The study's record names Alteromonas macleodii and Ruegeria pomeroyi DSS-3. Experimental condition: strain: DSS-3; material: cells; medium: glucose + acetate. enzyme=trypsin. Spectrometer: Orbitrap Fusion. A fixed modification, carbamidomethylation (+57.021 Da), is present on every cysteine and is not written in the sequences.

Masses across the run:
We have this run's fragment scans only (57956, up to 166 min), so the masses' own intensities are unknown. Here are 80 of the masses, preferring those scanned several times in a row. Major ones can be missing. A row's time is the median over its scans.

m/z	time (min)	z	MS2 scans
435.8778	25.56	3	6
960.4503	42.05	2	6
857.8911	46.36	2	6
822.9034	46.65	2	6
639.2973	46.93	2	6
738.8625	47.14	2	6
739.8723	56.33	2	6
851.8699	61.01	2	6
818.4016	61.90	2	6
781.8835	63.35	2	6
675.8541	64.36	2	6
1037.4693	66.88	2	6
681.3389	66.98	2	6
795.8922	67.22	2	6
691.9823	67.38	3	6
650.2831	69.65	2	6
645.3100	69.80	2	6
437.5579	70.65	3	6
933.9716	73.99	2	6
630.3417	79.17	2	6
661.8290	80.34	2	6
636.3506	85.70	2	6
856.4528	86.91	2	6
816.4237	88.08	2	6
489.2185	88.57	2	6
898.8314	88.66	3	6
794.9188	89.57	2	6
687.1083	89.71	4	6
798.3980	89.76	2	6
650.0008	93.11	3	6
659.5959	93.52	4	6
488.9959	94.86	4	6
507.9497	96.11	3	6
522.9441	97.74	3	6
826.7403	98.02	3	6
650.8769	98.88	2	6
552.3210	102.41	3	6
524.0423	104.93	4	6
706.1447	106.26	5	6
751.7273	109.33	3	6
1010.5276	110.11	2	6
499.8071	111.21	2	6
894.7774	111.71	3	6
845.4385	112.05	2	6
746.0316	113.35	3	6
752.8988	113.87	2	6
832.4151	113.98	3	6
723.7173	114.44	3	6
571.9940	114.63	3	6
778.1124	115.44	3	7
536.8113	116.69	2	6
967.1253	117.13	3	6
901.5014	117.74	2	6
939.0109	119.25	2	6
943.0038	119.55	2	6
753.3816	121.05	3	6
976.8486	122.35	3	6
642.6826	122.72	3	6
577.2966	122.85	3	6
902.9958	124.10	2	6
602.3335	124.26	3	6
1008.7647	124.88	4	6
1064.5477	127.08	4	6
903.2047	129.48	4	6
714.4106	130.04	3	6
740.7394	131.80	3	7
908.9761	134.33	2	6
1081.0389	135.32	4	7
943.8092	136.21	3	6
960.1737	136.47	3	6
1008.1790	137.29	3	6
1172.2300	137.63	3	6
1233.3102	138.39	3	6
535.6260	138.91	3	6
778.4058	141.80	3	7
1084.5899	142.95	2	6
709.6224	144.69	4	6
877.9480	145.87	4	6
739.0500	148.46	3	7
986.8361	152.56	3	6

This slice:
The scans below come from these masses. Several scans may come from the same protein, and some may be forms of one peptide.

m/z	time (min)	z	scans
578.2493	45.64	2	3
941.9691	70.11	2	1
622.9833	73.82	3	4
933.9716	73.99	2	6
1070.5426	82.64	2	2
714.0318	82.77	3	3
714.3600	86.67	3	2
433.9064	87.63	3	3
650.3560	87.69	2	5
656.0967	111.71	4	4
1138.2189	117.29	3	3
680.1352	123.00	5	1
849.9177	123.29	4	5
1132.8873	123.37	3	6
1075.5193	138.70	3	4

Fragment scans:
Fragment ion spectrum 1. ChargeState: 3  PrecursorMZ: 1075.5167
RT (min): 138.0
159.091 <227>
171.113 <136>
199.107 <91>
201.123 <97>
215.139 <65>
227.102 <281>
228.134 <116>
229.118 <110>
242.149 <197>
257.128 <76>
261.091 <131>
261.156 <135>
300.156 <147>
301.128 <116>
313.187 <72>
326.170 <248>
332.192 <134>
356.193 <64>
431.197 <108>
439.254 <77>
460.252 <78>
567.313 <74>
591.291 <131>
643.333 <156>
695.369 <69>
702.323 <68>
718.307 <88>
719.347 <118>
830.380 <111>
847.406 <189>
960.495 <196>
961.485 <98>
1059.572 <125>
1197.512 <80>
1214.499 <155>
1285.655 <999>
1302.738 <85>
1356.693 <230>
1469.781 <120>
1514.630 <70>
Leading candidate: AVMETGEFDYAWNLQLAPEVIQQMQAGGK, 99%
From: Peptide/opine/nickel uptake family ABC transporter, periplasmic substrate-binding protein (SPO2814, Q5LPN4)
Fragment assignments: y3 +GGK 261.16; y4 +A 332.19; y5 +Q 460.25; y6 +M 591.29; y7 +Q 719.35; y8 +Q 847.41; y9 +I 960.50; y10 +V 1059.57; y12 +PE 1285.66; y12 2+ 643.33; y13 +A 1356.69; y14 +L 1469.78; b2 +AV 171.11; b4 +ME 431.20; b7 +TGE 718.31; b11 1214.50; b13 +WN 1514.63; y7-NH3 702.32; y8-NH3 830.38; int(PE-CO) 199.11; int(EV-CO) 201.12; int(PE) 227.10; int(NL) 228.13; int(EV) 229.12; int(LQ) 242.15; int(ME) 261.09; int(WN) 301.13; int(QLA) 313.19; int(PEV) 326.17; int(NLQ) 356.19; int(PEVI) 439.25; int(PEVIQ) 567.31; int(PEVIQQ) 695.37; imm(W) 159.09

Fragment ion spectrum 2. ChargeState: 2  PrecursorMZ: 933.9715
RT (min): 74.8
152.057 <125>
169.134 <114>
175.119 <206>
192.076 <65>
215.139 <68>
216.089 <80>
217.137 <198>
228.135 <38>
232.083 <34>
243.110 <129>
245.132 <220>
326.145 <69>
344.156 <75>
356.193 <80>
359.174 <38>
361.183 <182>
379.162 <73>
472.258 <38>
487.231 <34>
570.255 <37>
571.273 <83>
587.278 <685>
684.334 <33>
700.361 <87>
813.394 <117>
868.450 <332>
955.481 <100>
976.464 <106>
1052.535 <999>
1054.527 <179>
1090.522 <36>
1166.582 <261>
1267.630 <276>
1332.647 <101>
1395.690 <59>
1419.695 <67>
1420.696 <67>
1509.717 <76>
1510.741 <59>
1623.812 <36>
Leading candidate: IMLNQTNPSPALPEGER, 99%
From: Peptide/opine/nickel uptake family ABC transporter, periplasmic substrate-binding protein (SPO2814, Q5LPN4)
Fragment assignments: y1 +R 175.12; y3 +GE 361.18; y5 +PE 587.28; y6 +L 700.36; y8 +PA 868.45; y9 +S 955.48; y10 +P 1052.54; y11 +N 1166.58; y12 +T 1267.63; y13 +Q 1395.69; y14 +N 1509.72; b2 +IM 245.13; b4 +LN 472.26; y3-NH3 344.16; y5-NH3 570.26; b6-NH3 684.33; a2 217.14; int(LN) 228.14; int(NQ) 243.11; int(LNQ) 356.19; int(MLN) 359.17; int(MLNQ) 487.23

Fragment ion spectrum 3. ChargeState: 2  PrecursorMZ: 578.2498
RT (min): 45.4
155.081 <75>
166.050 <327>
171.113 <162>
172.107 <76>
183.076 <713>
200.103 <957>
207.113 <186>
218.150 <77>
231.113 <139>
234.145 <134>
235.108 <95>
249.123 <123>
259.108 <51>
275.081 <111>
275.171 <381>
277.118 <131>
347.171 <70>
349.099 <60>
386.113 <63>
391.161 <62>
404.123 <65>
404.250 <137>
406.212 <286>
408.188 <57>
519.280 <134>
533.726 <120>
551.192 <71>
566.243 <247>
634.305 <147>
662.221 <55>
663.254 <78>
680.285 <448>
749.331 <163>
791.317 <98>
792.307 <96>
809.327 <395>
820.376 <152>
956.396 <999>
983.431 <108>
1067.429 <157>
Leading candidate: AQFENCMGAK, 99%
From: Peptide/opine/nickel uptake family ABC transporter, periplasmic substrate-binding protein (SPO2814, Q5LPN4)
Fragment assignments: y2 +AK 218.15; y3 +G 275.17; y4 +M 406.21; y5 +C 566.24; y6 +N 680.29; y7 +E 809.33; y8 +F 956.40; b2 +AQ 200.10; b3 +F 347.17; y6-NH3 663.25; y7-H2O 791.32; y7-NH3 792.31; y9-NH3 1067.43; y9-H2O 2+ 533.73; b2-NH3 183.08; a2 172.11; int(FE-CO) 249.12; int(FE-H2O) 259.11; int(NC) 275.08; int(FE) 277.12; int(CMG) 349.10; int(ENC-H2O) 386.11; int(FEN) 391.16; int(ENC) 404.12; int(FENC) 551.19

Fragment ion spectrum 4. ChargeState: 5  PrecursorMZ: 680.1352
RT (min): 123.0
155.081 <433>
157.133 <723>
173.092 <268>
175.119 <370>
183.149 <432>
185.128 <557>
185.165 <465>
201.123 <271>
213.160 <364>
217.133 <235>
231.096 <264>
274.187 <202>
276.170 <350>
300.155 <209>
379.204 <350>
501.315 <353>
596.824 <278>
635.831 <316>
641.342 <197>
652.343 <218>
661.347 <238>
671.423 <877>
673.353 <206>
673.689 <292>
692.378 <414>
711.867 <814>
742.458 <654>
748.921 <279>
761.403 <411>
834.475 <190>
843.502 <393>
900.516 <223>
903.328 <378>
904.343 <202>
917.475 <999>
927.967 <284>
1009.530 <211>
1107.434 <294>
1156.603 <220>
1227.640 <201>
Leading candidate: APECTTENFGPIGTGPFVVTEFKPNDVITMK, 90%
From: Peptide/opine/nickel uptake family ABC transporter, periplasmic substrate-binding protein (SPO2814, Q5LPN4)
Fragment assignments: y3 +TMK 379.20; y8 917.48; y10 2+ +FK 596.82; y11 2+ +E 661.35; y12 2+ +T 711.87; y13 2+ +V 761.40; y17 3+ 641.34; b10 1107.43; y11-H2O 2+ 652.34; int(PFVVTE) 673.35
Likely also present: VLADLEGANADQTAGINIVR, 3+, precursor 680.69. Ions: y1 175.12; b2 213.16; y2 274.19; y4 501.32; y6 671.42; y7 742.46; y8 843.50

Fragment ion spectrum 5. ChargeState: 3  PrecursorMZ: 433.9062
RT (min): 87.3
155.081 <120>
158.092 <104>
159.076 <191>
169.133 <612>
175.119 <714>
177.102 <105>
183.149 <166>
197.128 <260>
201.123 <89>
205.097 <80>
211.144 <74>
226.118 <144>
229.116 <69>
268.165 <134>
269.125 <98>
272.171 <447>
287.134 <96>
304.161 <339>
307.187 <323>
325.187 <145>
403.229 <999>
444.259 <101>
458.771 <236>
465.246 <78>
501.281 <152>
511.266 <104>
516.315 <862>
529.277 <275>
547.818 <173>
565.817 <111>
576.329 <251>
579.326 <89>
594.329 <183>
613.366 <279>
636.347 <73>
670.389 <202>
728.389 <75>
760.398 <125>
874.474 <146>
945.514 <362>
Leading candidate: GTPVAGFGPLVER, 99%
From: Peptide/opine/nickel uptake family ABC transporter, periplasmic substrate-binding protein (SPO2814, Q5LPN4)
Fragment assignments: y1 +R 175.12; y2 +E 304.16; y3 +V 403.23; y4 +L 516.32; y5 +P 613.37; y5 2+ 307.19; y6 +G 670.39; y8 +GF 874.47; y9 +A 945.51; b2 +GT 159.08; y1-NH3 158.09; y2-NH3 287.13; b6-H2O 465.25; int(GP) 155.08; int(PV-CO) 169.13; int(GF-CO) 177.10; int(PL-CO) 183.15; int(PV) 197.13; int(VE-CO) 201.12; int(GF) 205.10; int(PL) 211.14; int(VE) 229.12; int(PVA) 268.17; int(PVAG) 325.19; int(PVAGFG) 529.28

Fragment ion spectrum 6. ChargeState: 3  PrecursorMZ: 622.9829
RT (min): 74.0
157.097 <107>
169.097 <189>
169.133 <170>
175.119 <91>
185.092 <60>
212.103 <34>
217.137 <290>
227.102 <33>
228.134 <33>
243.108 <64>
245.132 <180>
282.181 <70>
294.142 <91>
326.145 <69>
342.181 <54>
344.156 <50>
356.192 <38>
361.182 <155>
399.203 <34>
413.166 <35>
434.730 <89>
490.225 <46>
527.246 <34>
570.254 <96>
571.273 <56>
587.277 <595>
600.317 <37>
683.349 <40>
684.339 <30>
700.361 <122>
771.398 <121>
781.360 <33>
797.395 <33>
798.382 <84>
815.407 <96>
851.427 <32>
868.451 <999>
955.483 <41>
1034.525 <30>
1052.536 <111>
The same neutral mass as scan 2, in a different charge state. Shared peaks include scan 2's b2, y1, y3, y5, y6, y8, y9 and y10.
Leading candidate: IMLNQTNPSPALPEGER, 99%
From: Peptide/opine/nickel uptake family ABC transporter, periplasmic substrate-binding protein (SPO2814, Q5LPN4)
Fragment assignments: y1 +R 175.12; y3 +GE 361.18; y4 +E 490.23; y5 +P 587.28; y5 2+ 294.14; y6 +L 700.36; y7 +A 771.40; y8 +P 868.45; y8 2+ 434.73; y9 +S 955.48; y10 +P 1052.54; b2 +IM 245.13; b5 +LNQ 600.32; b7 +TN 815.41; y3-NH3 344.16; y5-NH3 570.25; y8-NH3 851.43; y10-H2O 1034.53; b6-H2O 683.35; b6-NH3 684.34; b7-H2O 797.40; b7-NH3 798.38; a2 217.14; int(PS-CO) 157.10; int(PA) 169.10; int(PS) 185.09; int(NP) 212.10; int(PE) 227.10; int(LN) 228.13; int(NQ) 243.11; int(PAL) 282.18; int(LNQ) 356.19; int(PEGE) 413.17

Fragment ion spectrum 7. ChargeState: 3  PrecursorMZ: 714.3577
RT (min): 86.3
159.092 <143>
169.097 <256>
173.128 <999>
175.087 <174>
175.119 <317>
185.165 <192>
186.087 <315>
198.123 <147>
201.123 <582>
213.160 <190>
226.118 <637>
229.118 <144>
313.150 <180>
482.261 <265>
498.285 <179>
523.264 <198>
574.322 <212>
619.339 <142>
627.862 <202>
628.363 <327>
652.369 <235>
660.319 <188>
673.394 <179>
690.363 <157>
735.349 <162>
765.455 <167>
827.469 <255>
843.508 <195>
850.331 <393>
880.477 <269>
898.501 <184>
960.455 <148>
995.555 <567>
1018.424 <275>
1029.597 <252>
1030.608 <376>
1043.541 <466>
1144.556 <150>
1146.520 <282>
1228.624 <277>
Leading candidate: ANDN[+0.9840]YRDPAKPAFATLTFK, 65%; AN[+0.9840]DNYRDPAKPAFATLTFK, 15%
From: Peptide/opine/nickel uptake family ABC transporter, periplasmic substrate-binding protein (SPO2814, Q5LPN4), if the peptide is right
Fragment assignments (first sequence): y7 827.47; y8 +A 898.50; y9 +P 995.56; y9 2+ 498.29; b2 +AN 186.09; b7 850.33; b9 +PA 1018.42; b10 +K 1146.52

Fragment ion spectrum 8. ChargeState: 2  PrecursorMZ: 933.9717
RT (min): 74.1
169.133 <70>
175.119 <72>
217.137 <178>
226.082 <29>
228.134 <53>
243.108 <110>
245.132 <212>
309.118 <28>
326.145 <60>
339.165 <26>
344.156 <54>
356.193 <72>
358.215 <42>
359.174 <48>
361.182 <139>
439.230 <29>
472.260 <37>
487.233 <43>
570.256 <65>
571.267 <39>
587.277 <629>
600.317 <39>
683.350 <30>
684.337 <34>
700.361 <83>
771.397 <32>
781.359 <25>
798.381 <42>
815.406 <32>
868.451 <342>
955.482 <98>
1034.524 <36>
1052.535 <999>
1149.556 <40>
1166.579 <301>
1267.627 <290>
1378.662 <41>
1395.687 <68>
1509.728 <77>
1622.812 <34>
Same precursor as scan 2. The peaks in common include scan 2's y6, y8, y9, y10, y11, y12, y13 and y14.
Leading candidate: IMLNQTNPSPALPEGER, 99%
From: Peptide/opine/nickel uptake family ABC transporter, periplasmic substrate-binding protein (SPO2814, Q5LPN4)
Fragment assignments: y1 +R 175.12; y3 +GE 361.18; y5 +PE 587.28; y6 +L 700.36; y7 +A 771.40; y8 +P 868.45; y9 +S 955.48; y10 +P 1052.54; y11 +N 1166.58; y12 +T 1267.63; y13 +Q 1395.69; y14 +N 1509.73; y15 +L 1622.81; b2 +IM 245.13; b3 +L 358.22; b4 +N 472.26; b5 +Q 600.32; b7 +TN 815.41; y3-NH3 344.16; y5-NH3 570.26; y10-H2O 1034.52; y13-NH3 1378.66; b6-H2O 683.35; b6-NH3 684.34; b7-NH3 798.38; a2 217.14; int(LN) 228.13; int(NQ) 243.11; int(LNQ) 356.19; int(MLN) 359.17; int(MLNQ) 487.23

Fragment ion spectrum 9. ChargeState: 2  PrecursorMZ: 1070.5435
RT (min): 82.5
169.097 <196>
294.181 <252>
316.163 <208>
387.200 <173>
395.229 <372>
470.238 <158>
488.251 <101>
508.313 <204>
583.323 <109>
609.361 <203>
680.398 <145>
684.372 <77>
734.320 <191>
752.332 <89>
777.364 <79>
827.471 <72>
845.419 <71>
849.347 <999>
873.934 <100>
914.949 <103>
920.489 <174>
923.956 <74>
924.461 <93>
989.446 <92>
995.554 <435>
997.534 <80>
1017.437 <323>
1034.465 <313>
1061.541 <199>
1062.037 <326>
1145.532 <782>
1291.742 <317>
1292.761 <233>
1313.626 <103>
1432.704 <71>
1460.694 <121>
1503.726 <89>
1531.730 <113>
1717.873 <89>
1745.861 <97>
Leading candidate: ANDNYRDPAKPAFATLTFK, 99%
From: Peptide/opine/nickel uptake family ABC transporter, periplasmic substrate-binding protein (SPO2814, Q5LPN4)
Fragment assignments: y2 +FK 294.18; y3 +T 395.23; y4 +L 508.31; y5 +T 609.36; y6 +A 680.40; y7 +F 827.47; y9 +PA 995.55; y12 +PAK 1291.74; y16 2+ 920.49; b6 734.32; b7 +D 849.35; b9 +PA 1017.44; b10 +K 1145.53; b12 +PA 1313.63; b13 +F 1460.69; b14 +A 1531.73; b16 +TL 1745.86; b17 2+ +T 923.96; b17-H2O 2+ 914.95; a9 989.45; a13 1432.70; a14 1503.73; a16 1717.87; precursor-H2O 2+ 1061.54; precursor-NH3 2+ 1062.04; int(PA) 169.10; int(PAF) 316.16; int(PAFA) 387.20; int(PAFAT) 488.25; b17 2+ M+1 924.46

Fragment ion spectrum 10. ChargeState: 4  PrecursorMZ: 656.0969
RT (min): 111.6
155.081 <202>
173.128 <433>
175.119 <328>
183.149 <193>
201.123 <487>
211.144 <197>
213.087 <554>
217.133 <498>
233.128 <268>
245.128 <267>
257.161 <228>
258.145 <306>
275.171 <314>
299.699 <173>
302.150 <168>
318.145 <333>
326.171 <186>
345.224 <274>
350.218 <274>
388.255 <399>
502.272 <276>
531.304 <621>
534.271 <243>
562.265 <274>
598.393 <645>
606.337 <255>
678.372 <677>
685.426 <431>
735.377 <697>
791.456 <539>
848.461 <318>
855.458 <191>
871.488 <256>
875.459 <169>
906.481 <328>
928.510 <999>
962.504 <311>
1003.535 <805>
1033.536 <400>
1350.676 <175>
Leading candidate: VTFDKPTPFPYGPFVGGESPIIQK, 90%
From: Peptide/opine/nickel uptake family ABC transporter, periplasmic substrate-binding protein (SPO2814, Q5LPN4)
Fragment assignments: y2 +QK 275.17; y3 +I 388.26; y5 +PI 598.39; y5 2+ 299.70; y6 +S 685.43; y8 +GE 871.49; y9 +G 928.51; b2 +VT 201.12; b9 1033.54; b12 +PYG 1350.68; y2-H2O 257.16; y2-NH3 258.15; a2 173.13; int(GPF) 302.15; int(PYG) 318.15; int(PFPYG) 562.27
Likely also present: IVHANAELNPDLFWAVR, 3+, precursor 655.68. Ions: y1 175.12; y3 345.22; b3 350.22; y4 531.30; b6 606.34; y5 678.37; b7 735.38; y6 791.46; b8 848.46; y7 906.48; b9 962.50; y8 1003.54

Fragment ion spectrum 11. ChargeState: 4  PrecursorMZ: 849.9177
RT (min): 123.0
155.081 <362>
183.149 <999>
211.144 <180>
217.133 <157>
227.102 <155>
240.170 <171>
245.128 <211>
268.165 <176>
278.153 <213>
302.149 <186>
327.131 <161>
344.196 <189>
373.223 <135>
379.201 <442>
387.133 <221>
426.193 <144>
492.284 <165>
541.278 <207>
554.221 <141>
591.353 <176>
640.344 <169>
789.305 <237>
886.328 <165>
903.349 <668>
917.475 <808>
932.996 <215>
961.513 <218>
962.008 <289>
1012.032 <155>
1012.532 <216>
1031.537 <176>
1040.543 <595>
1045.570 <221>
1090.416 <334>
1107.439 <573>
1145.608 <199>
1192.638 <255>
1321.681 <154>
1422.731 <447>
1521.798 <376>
Same neutral mass as scan 4, in a different charge state and at about the same time. The peaks in common include scan 4's b10, y3 and y8.
Leading candidate: APECTTENFGPIGTGPFVVTEFKPNDVITMK, 98%
From: Peptide/opine/nickel uptake family ABC transporter, periplasmic substrate-binding protein (SPO2814, Q5LPN4)
Fragment assignments: y2 +MK 278.15; y3 +T 379.20; y4 +I 492.28; y5 +V 591.35; y8 +PND 917.48; y9 +K 1045.57; y10 +F 1192.64; y11 +E 1321.68; y12 +T 1422.73; y13 +V 1521.80; y16 2+ +PFV 933.00; y17 2+ +G 961.51; y18 2+ +T 1012.03; y19 2+ +G 1040.54; y21 2+ +PI 1145.61; b7 789.31; b8 +N 903.35; b10 +FG 1107.44; y19-H2O 2+ 1031.54; b8-NH3 886.33; b10-NH3 1090.42; int(GP) 155.08; int(PI-CO) 183.15; int(PI) 211.14; int(PF-CO) 217.13; int(PE) 227.10; int(PF) 245.13; int(GPI) 268.17; int(FGP) 302.15; int(PND) 327.13; int(PFV) 344.20; int(FKP) 373.22; int(PEC) 387.13; y17 2+ M+1 962.01; y18 2+ M+1 1012.53

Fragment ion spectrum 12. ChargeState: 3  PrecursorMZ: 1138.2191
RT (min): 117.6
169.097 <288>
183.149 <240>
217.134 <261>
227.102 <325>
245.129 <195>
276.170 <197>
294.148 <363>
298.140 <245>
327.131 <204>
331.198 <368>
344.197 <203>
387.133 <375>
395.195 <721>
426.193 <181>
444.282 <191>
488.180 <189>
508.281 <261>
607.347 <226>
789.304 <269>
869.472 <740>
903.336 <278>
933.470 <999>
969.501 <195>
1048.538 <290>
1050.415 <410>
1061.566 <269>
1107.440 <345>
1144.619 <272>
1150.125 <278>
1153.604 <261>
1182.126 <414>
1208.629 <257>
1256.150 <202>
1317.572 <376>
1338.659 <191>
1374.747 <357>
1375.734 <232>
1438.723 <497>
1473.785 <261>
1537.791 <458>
Against scan 11, this peptide measures about 15.99 Da heavier. Recurring here: scan 11's b7 and b10. Shifted by that mass: that scan's y2 to 294.15, y3 to 395.20, y4 to 508.28, y5 to 607.35, y8 to 933.47.
Leading candidate: APECTTENFGPIGTGPFVVTEFKPNDVITM[+15.9949]K, 99%
From: Peptide/opine/nickel uptake family ABC transporter, periplasmic substrate-binding protein (SPO2814, Q5LPN4)
Fragment assignments: y2 +M[+15.9949]K 294.15; y3 +T 395.20; y4 +I 508.28; y5 +V 607.35; y8 +PND 933.47; y9 +K 1061.57; y10 +F 1208.63; y12 +TE 1438.72; y13 +V 1537.79; y17 2+ 969.50; y19 2+ +GT 1048.54; y21 2+ +PI 1153.60; y22 2+ +G 1182.13; b2 +AP 169.10; b3 +E 298.14; b7 789.30; b9 +NF 1050.42; b10 +G 1107.44; b12 +PI 1317.57; y3-CH4SO 331.20; y4-CH4SO 444.28; y8-CH4SO 869.47; y13-CH4SO 1473.79; y22-CH4SO 2+ 1150.13; int(PF-CO) 217.13; int(PE) 227.10; int(PF) 245.13; int(FK) 276.17; int(PND) 327.13; int(PFV) 344.20; int(PEC) 387.13; int(PECT) 488.18

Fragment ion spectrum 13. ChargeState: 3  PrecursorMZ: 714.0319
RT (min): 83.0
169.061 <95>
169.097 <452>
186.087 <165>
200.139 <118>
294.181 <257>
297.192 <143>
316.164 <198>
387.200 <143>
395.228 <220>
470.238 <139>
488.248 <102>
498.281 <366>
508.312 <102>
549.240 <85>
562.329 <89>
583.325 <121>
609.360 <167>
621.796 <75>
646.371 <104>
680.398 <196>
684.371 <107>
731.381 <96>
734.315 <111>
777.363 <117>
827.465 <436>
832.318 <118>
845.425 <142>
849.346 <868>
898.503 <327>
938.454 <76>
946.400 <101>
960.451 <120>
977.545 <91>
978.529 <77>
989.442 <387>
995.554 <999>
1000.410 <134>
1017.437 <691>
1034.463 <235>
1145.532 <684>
The same neutral mass as scan 9, in a different charge state. Shared peaks include scan 9's b10, y2, y3, y4, y5, y6, y7 and y9.
Leading candidate: ANDNYRDPAKPAFATLTFK, 99%
From: Peptide/opine/nickel uptake family ABC transporter, periplasmic substrate-binding protein (SPO2814, Q5LPN4)
Fragment assignments: y2 +FK 294.18; y3 +T 395.23; y4 +L 508.31; y5 +T 609.36; y6 +A 680.40; y7 +F 827.47; y8 +A 898.50; y9 +P 995.55; y9 2+ 498.28; y10 2+ +K 562.33; y12 2+ +PA 646.37; b2 +AN 186.09; b6 734.32; b7 +D 849.35; b8 +P 946.40; b9 +A 1017.44; b10 +K 1145.53; b11 2+ +P 621.80; y9-H2O 977.55; y9-NH3 978.53; b2-NH3 169.06; b7-NH3 832.32; b9-NH3 1000.41; a9 989.44; int(PA) 169.10; int(AK) 200.14; int(PAK) 297.19; int(PAF) 316.16; int(PAFA) 387.20; int(PAFAT) 488.25; int(DNYR) 549.24

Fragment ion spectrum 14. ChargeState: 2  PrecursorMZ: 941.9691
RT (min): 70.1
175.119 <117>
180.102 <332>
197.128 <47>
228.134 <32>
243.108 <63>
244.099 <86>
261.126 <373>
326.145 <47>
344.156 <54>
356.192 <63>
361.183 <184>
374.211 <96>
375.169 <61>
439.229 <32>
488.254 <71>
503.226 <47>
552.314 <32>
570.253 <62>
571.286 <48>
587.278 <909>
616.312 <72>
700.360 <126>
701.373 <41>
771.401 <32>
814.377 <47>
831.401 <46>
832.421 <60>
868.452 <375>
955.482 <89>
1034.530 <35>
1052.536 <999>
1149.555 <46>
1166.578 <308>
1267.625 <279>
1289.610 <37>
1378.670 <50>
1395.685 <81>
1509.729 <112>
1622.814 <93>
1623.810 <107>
Relative to scan 8, this peptide measures about 15.99 Da heavier. Shared peaks include scan 8's y8, y9, y10, y11, y12, y13, y14 and y15. Shifted by that mass: scan 8's b2 to 261.13, b3 to 374.21, b4 to 488.25, b5 to 616.31, b7 to 831.40.
Leading candidate: IM[+15.9949]LNQTNPSPALPEGER, 99%
From: Peptide/opine/nickel uptake family ABC transporter, periplasmic substrate-binding protein (SPO2814, Q5LPN4)
Fragment assignments: y1 +R 175.12; y3 +GE 361.18; y5 +PE 587.28; y6 +L 700.36; y7 +A 771.40; y8 +P 868.45; y9 +S 955.48; y10 +P 1052.54; y11 +N 1166.58; y12 +T 1267.63; y13 +Q 1395.69; y14 +N 1509.73; y15 +L 1622.81; b2 +IM[+15.9949] 261.13; b3 +L 374.21; b4 +N 488.25; b5 +Q 616.31; b7 +TN 831.40; y3-NH3 344.16; y5-NH3 570.25; y10-H2O 1034.53; y11-NH3 1149.56; y13-NH3 1378.67; b2-CH4SO 197.13; b5-CH4SO 552.31; b7-NH3 814.38; int(LN) 228.13; int(NQ) 243.11; int(LNQ) 356.19; int(M[+15.9949]LN) 375.17; int(M[+15.9949]LNQ) 503.23; y15 M+1 1623.81

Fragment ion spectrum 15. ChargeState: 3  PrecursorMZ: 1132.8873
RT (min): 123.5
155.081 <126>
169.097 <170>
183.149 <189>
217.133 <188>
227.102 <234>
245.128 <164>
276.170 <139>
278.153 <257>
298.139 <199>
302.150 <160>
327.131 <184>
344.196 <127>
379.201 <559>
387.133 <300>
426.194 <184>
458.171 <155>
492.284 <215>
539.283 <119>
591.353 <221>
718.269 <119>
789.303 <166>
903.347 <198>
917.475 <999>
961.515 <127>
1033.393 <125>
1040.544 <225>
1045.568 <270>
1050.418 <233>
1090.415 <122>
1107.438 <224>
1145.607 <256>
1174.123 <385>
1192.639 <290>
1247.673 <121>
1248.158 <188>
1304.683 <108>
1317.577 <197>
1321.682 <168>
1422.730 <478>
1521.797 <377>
Same neutral mass as scan 4, at another charge. Recurring here: that scan's b10, y3 and y8.
Leading candidate: APECTTENFGPIGTGPFVVTEFKPNDVITMK, 99%
From: Peptide/opine/nickel uptake family ABC transporter, periplasmic substrate-binding protein (SPO2814, Q5LPN4)
Fragment assignments: y2 +MK 278.15; y3 +T 379.20; y4 +I 492.28; y5 +V 591.35; y8 +PND 917.48; y9 +K 1045.57; y10 +F 1192.64; y11 +E 1321.68; y12 +T 1422.73; y13 +V 1521.80; y17 2+ 961.52; y19 2+ +GT 1040.54; y21 2+ +PI 1145.61; y22 2+ +G 1174.12; y24 2+ +NF 1304.68; b2 +AP 169.10; b3 +E 298.14; b4 +C 458.17; b7 +TTE 789.30; b8 +N 903.35; b9 +F 1050.42; b10 +G 1107.44; b12 +PI 1317.58; b9-NH3 1033.39; b10-NH3 1090.42; int(GP) 155.08; int(PF-CO) 217.13; int(PE) 227.10; int(PF) 245.13; int(FK) 276.17; int(FGP) 302.15; int(PND) 327.13; int(PFV) 344.20; int(PEC) 387.13; int(PNDVI) 539.28; int(PECTTE) 718.27

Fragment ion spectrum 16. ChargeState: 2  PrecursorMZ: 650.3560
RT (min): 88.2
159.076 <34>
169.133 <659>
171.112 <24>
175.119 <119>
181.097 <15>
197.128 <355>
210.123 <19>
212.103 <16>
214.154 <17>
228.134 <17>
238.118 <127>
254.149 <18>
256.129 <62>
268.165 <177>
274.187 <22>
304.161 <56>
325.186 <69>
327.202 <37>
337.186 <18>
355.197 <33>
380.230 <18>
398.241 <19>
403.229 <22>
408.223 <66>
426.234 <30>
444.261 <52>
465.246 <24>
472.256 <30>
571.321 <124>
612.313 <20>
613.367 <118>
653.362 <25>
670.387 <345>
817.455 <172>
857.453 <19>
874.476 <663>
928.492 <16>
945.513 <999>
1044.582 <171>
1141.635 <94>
The same neutral mass as scan 5, at another charge. Recurring here: scan 5's b2, y1, y2, y3, y5, y6, y8 and y9.
Leading candidate: GTPVAGFGPLVER, 99%
From: Peptide/opine/nickel uptake family ABC transporter, periplasmic substrate-binding protein (SPO2814, Q5LPN4)
Fragment assignments: y1 +R 175.12; y2 +E 304.16; y3 +V 403.23; y5 +PL 613.37; y6 +G 670.39; y7 +F 817.46; y8 +G 874.48; y9 +A 945.51; y10 +V 1044.58; y11 +P 1141.64; y11 2+ 571.32; b2 +GT 159.08; b3 +P 256.13; b4 +V 355.20; b5 +A 426.23; y6-NH3 653.36; y8-NH3 857.45; y9-NH3 928.49; b3-H2O 238.12; b4-H2O 337.19; b5-H2O 408.22; b6-H2O 465.25; b7-H2O 612.31; a3 228.13; a4 327.20; a5 398.24; int(PV-CO) 169.13; int(VA) 171.11; int(PV) 197.13; int(PVA) 268.17; int(PVAG) 325.19; int(PVAGF) 472.26

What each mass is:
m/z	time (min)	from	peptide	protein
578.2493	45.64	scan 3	AQFENCMGAK	Peptide/opine/nickel uptake family ABC transporter, periplasmic substrate-binding protein (Q5LPN4)
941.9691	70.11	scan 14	IM[+15.9949]LNQTNPSPALPEGER	Peptide/opine/nickel uptake family ABC transporter, periplasmic substrate-binding protein (Q5LPN4)
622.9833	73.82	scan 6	IMLNQTNPSPALPEGER	Peptide/opine/nickel uptake family ABC transporter, periplasmic substrate-binding protein (Q5LPN4)
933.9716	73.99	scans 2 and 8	IMLNQTNPSPALPEGER	Peptide/opine/nickel uptake family ABC transporter, periplasmic substrate-binding protein (Q5LPN4)
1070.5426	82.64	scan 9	ANDNYRDPAKPAFATLTFK	Peptide/opine/nickel uptake family ABC transporter, periplasmic substrate-binding protein (Q5LPN4)
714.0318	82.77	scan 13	ANDNYRDPAKPAFATLTFK	Peptide/opine/nickel uptake family ABC transporter, periplasmic substrate-binding protein (Q5LPN4)
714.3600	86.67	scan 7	ANDN[+0.9840]YRDPAKPAFATLTFK (uncertain)	Peptide/opine/nickel uptake family ABC transporter, periplasmic substrate-binding protein (Q5LPN4), if the peptide is right
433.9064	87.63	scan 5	GTPVAGFGPLVER	Peptide/opine/nickel uptake family ABC transporter, periplasmic substrate-binding protein (Q5LPN4)
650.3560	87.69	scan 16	GTPVAGFGPLVER	Peptide/opine/nickel uptake family ABC transporter, periplasmic substrate-binding protein (Q5LPN4)
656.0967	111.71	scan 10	VTFDKPTPFPYGPFVGGESPIIQK	Peptide/opine/nickel uptake family ABC transporter, periplasmic substrate-binding protein (Q5LPN4)
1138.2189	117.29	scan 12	APECTTENFGPIGTGPFVVTEFKPNDVITM[+15.9949]K	Peptide/opine/nickel uptake family ABC transporter, periplasmic substrate-binding protein (Q5LPN4)
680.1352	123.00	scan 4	APECTTENFGPIGTGPFVVTEFKPNDVITMK	Peptide/opine/nickel uptake family ABC transporter, periplasmic substrate-binding protein (Q5LPN4)
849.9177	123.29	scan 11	APECTTENFGPIGTGPFVVTEFKPNDVITMK	Peptide/opine/nickel uptake family ABC transporter, periplasmic substrate-binding protein (Q5LPN4)
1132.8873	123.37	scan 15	APECTTENFGPIGTGPFVVTEFKPNDVITMK	Peptide/opine/nickel uptake family ABC transporter, periplasmic substrate-binding protein (Q5LPN4)
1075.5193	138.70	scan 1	AVMETGEFDYAWNLQLAPEVIQQMQAGGK	Peptide/opine/nickel uptake family ABC transporter, periplasmic substrate-binding protein (Q5LPN4)

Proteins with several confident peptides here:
- Scans 1, 2, 3, 4, 5, 6, 8, 9, 10, 11, 12, 13, 14, 15 and 16: 7 peptides of Peptide/opine/nickel uptake family ABC transporter, periplasmic substrate-binding protein (SPO2814, Q5LPN4). These scans cover residues 158-241 and 252-310 of its 573 residues. Scan 7 may belong here too.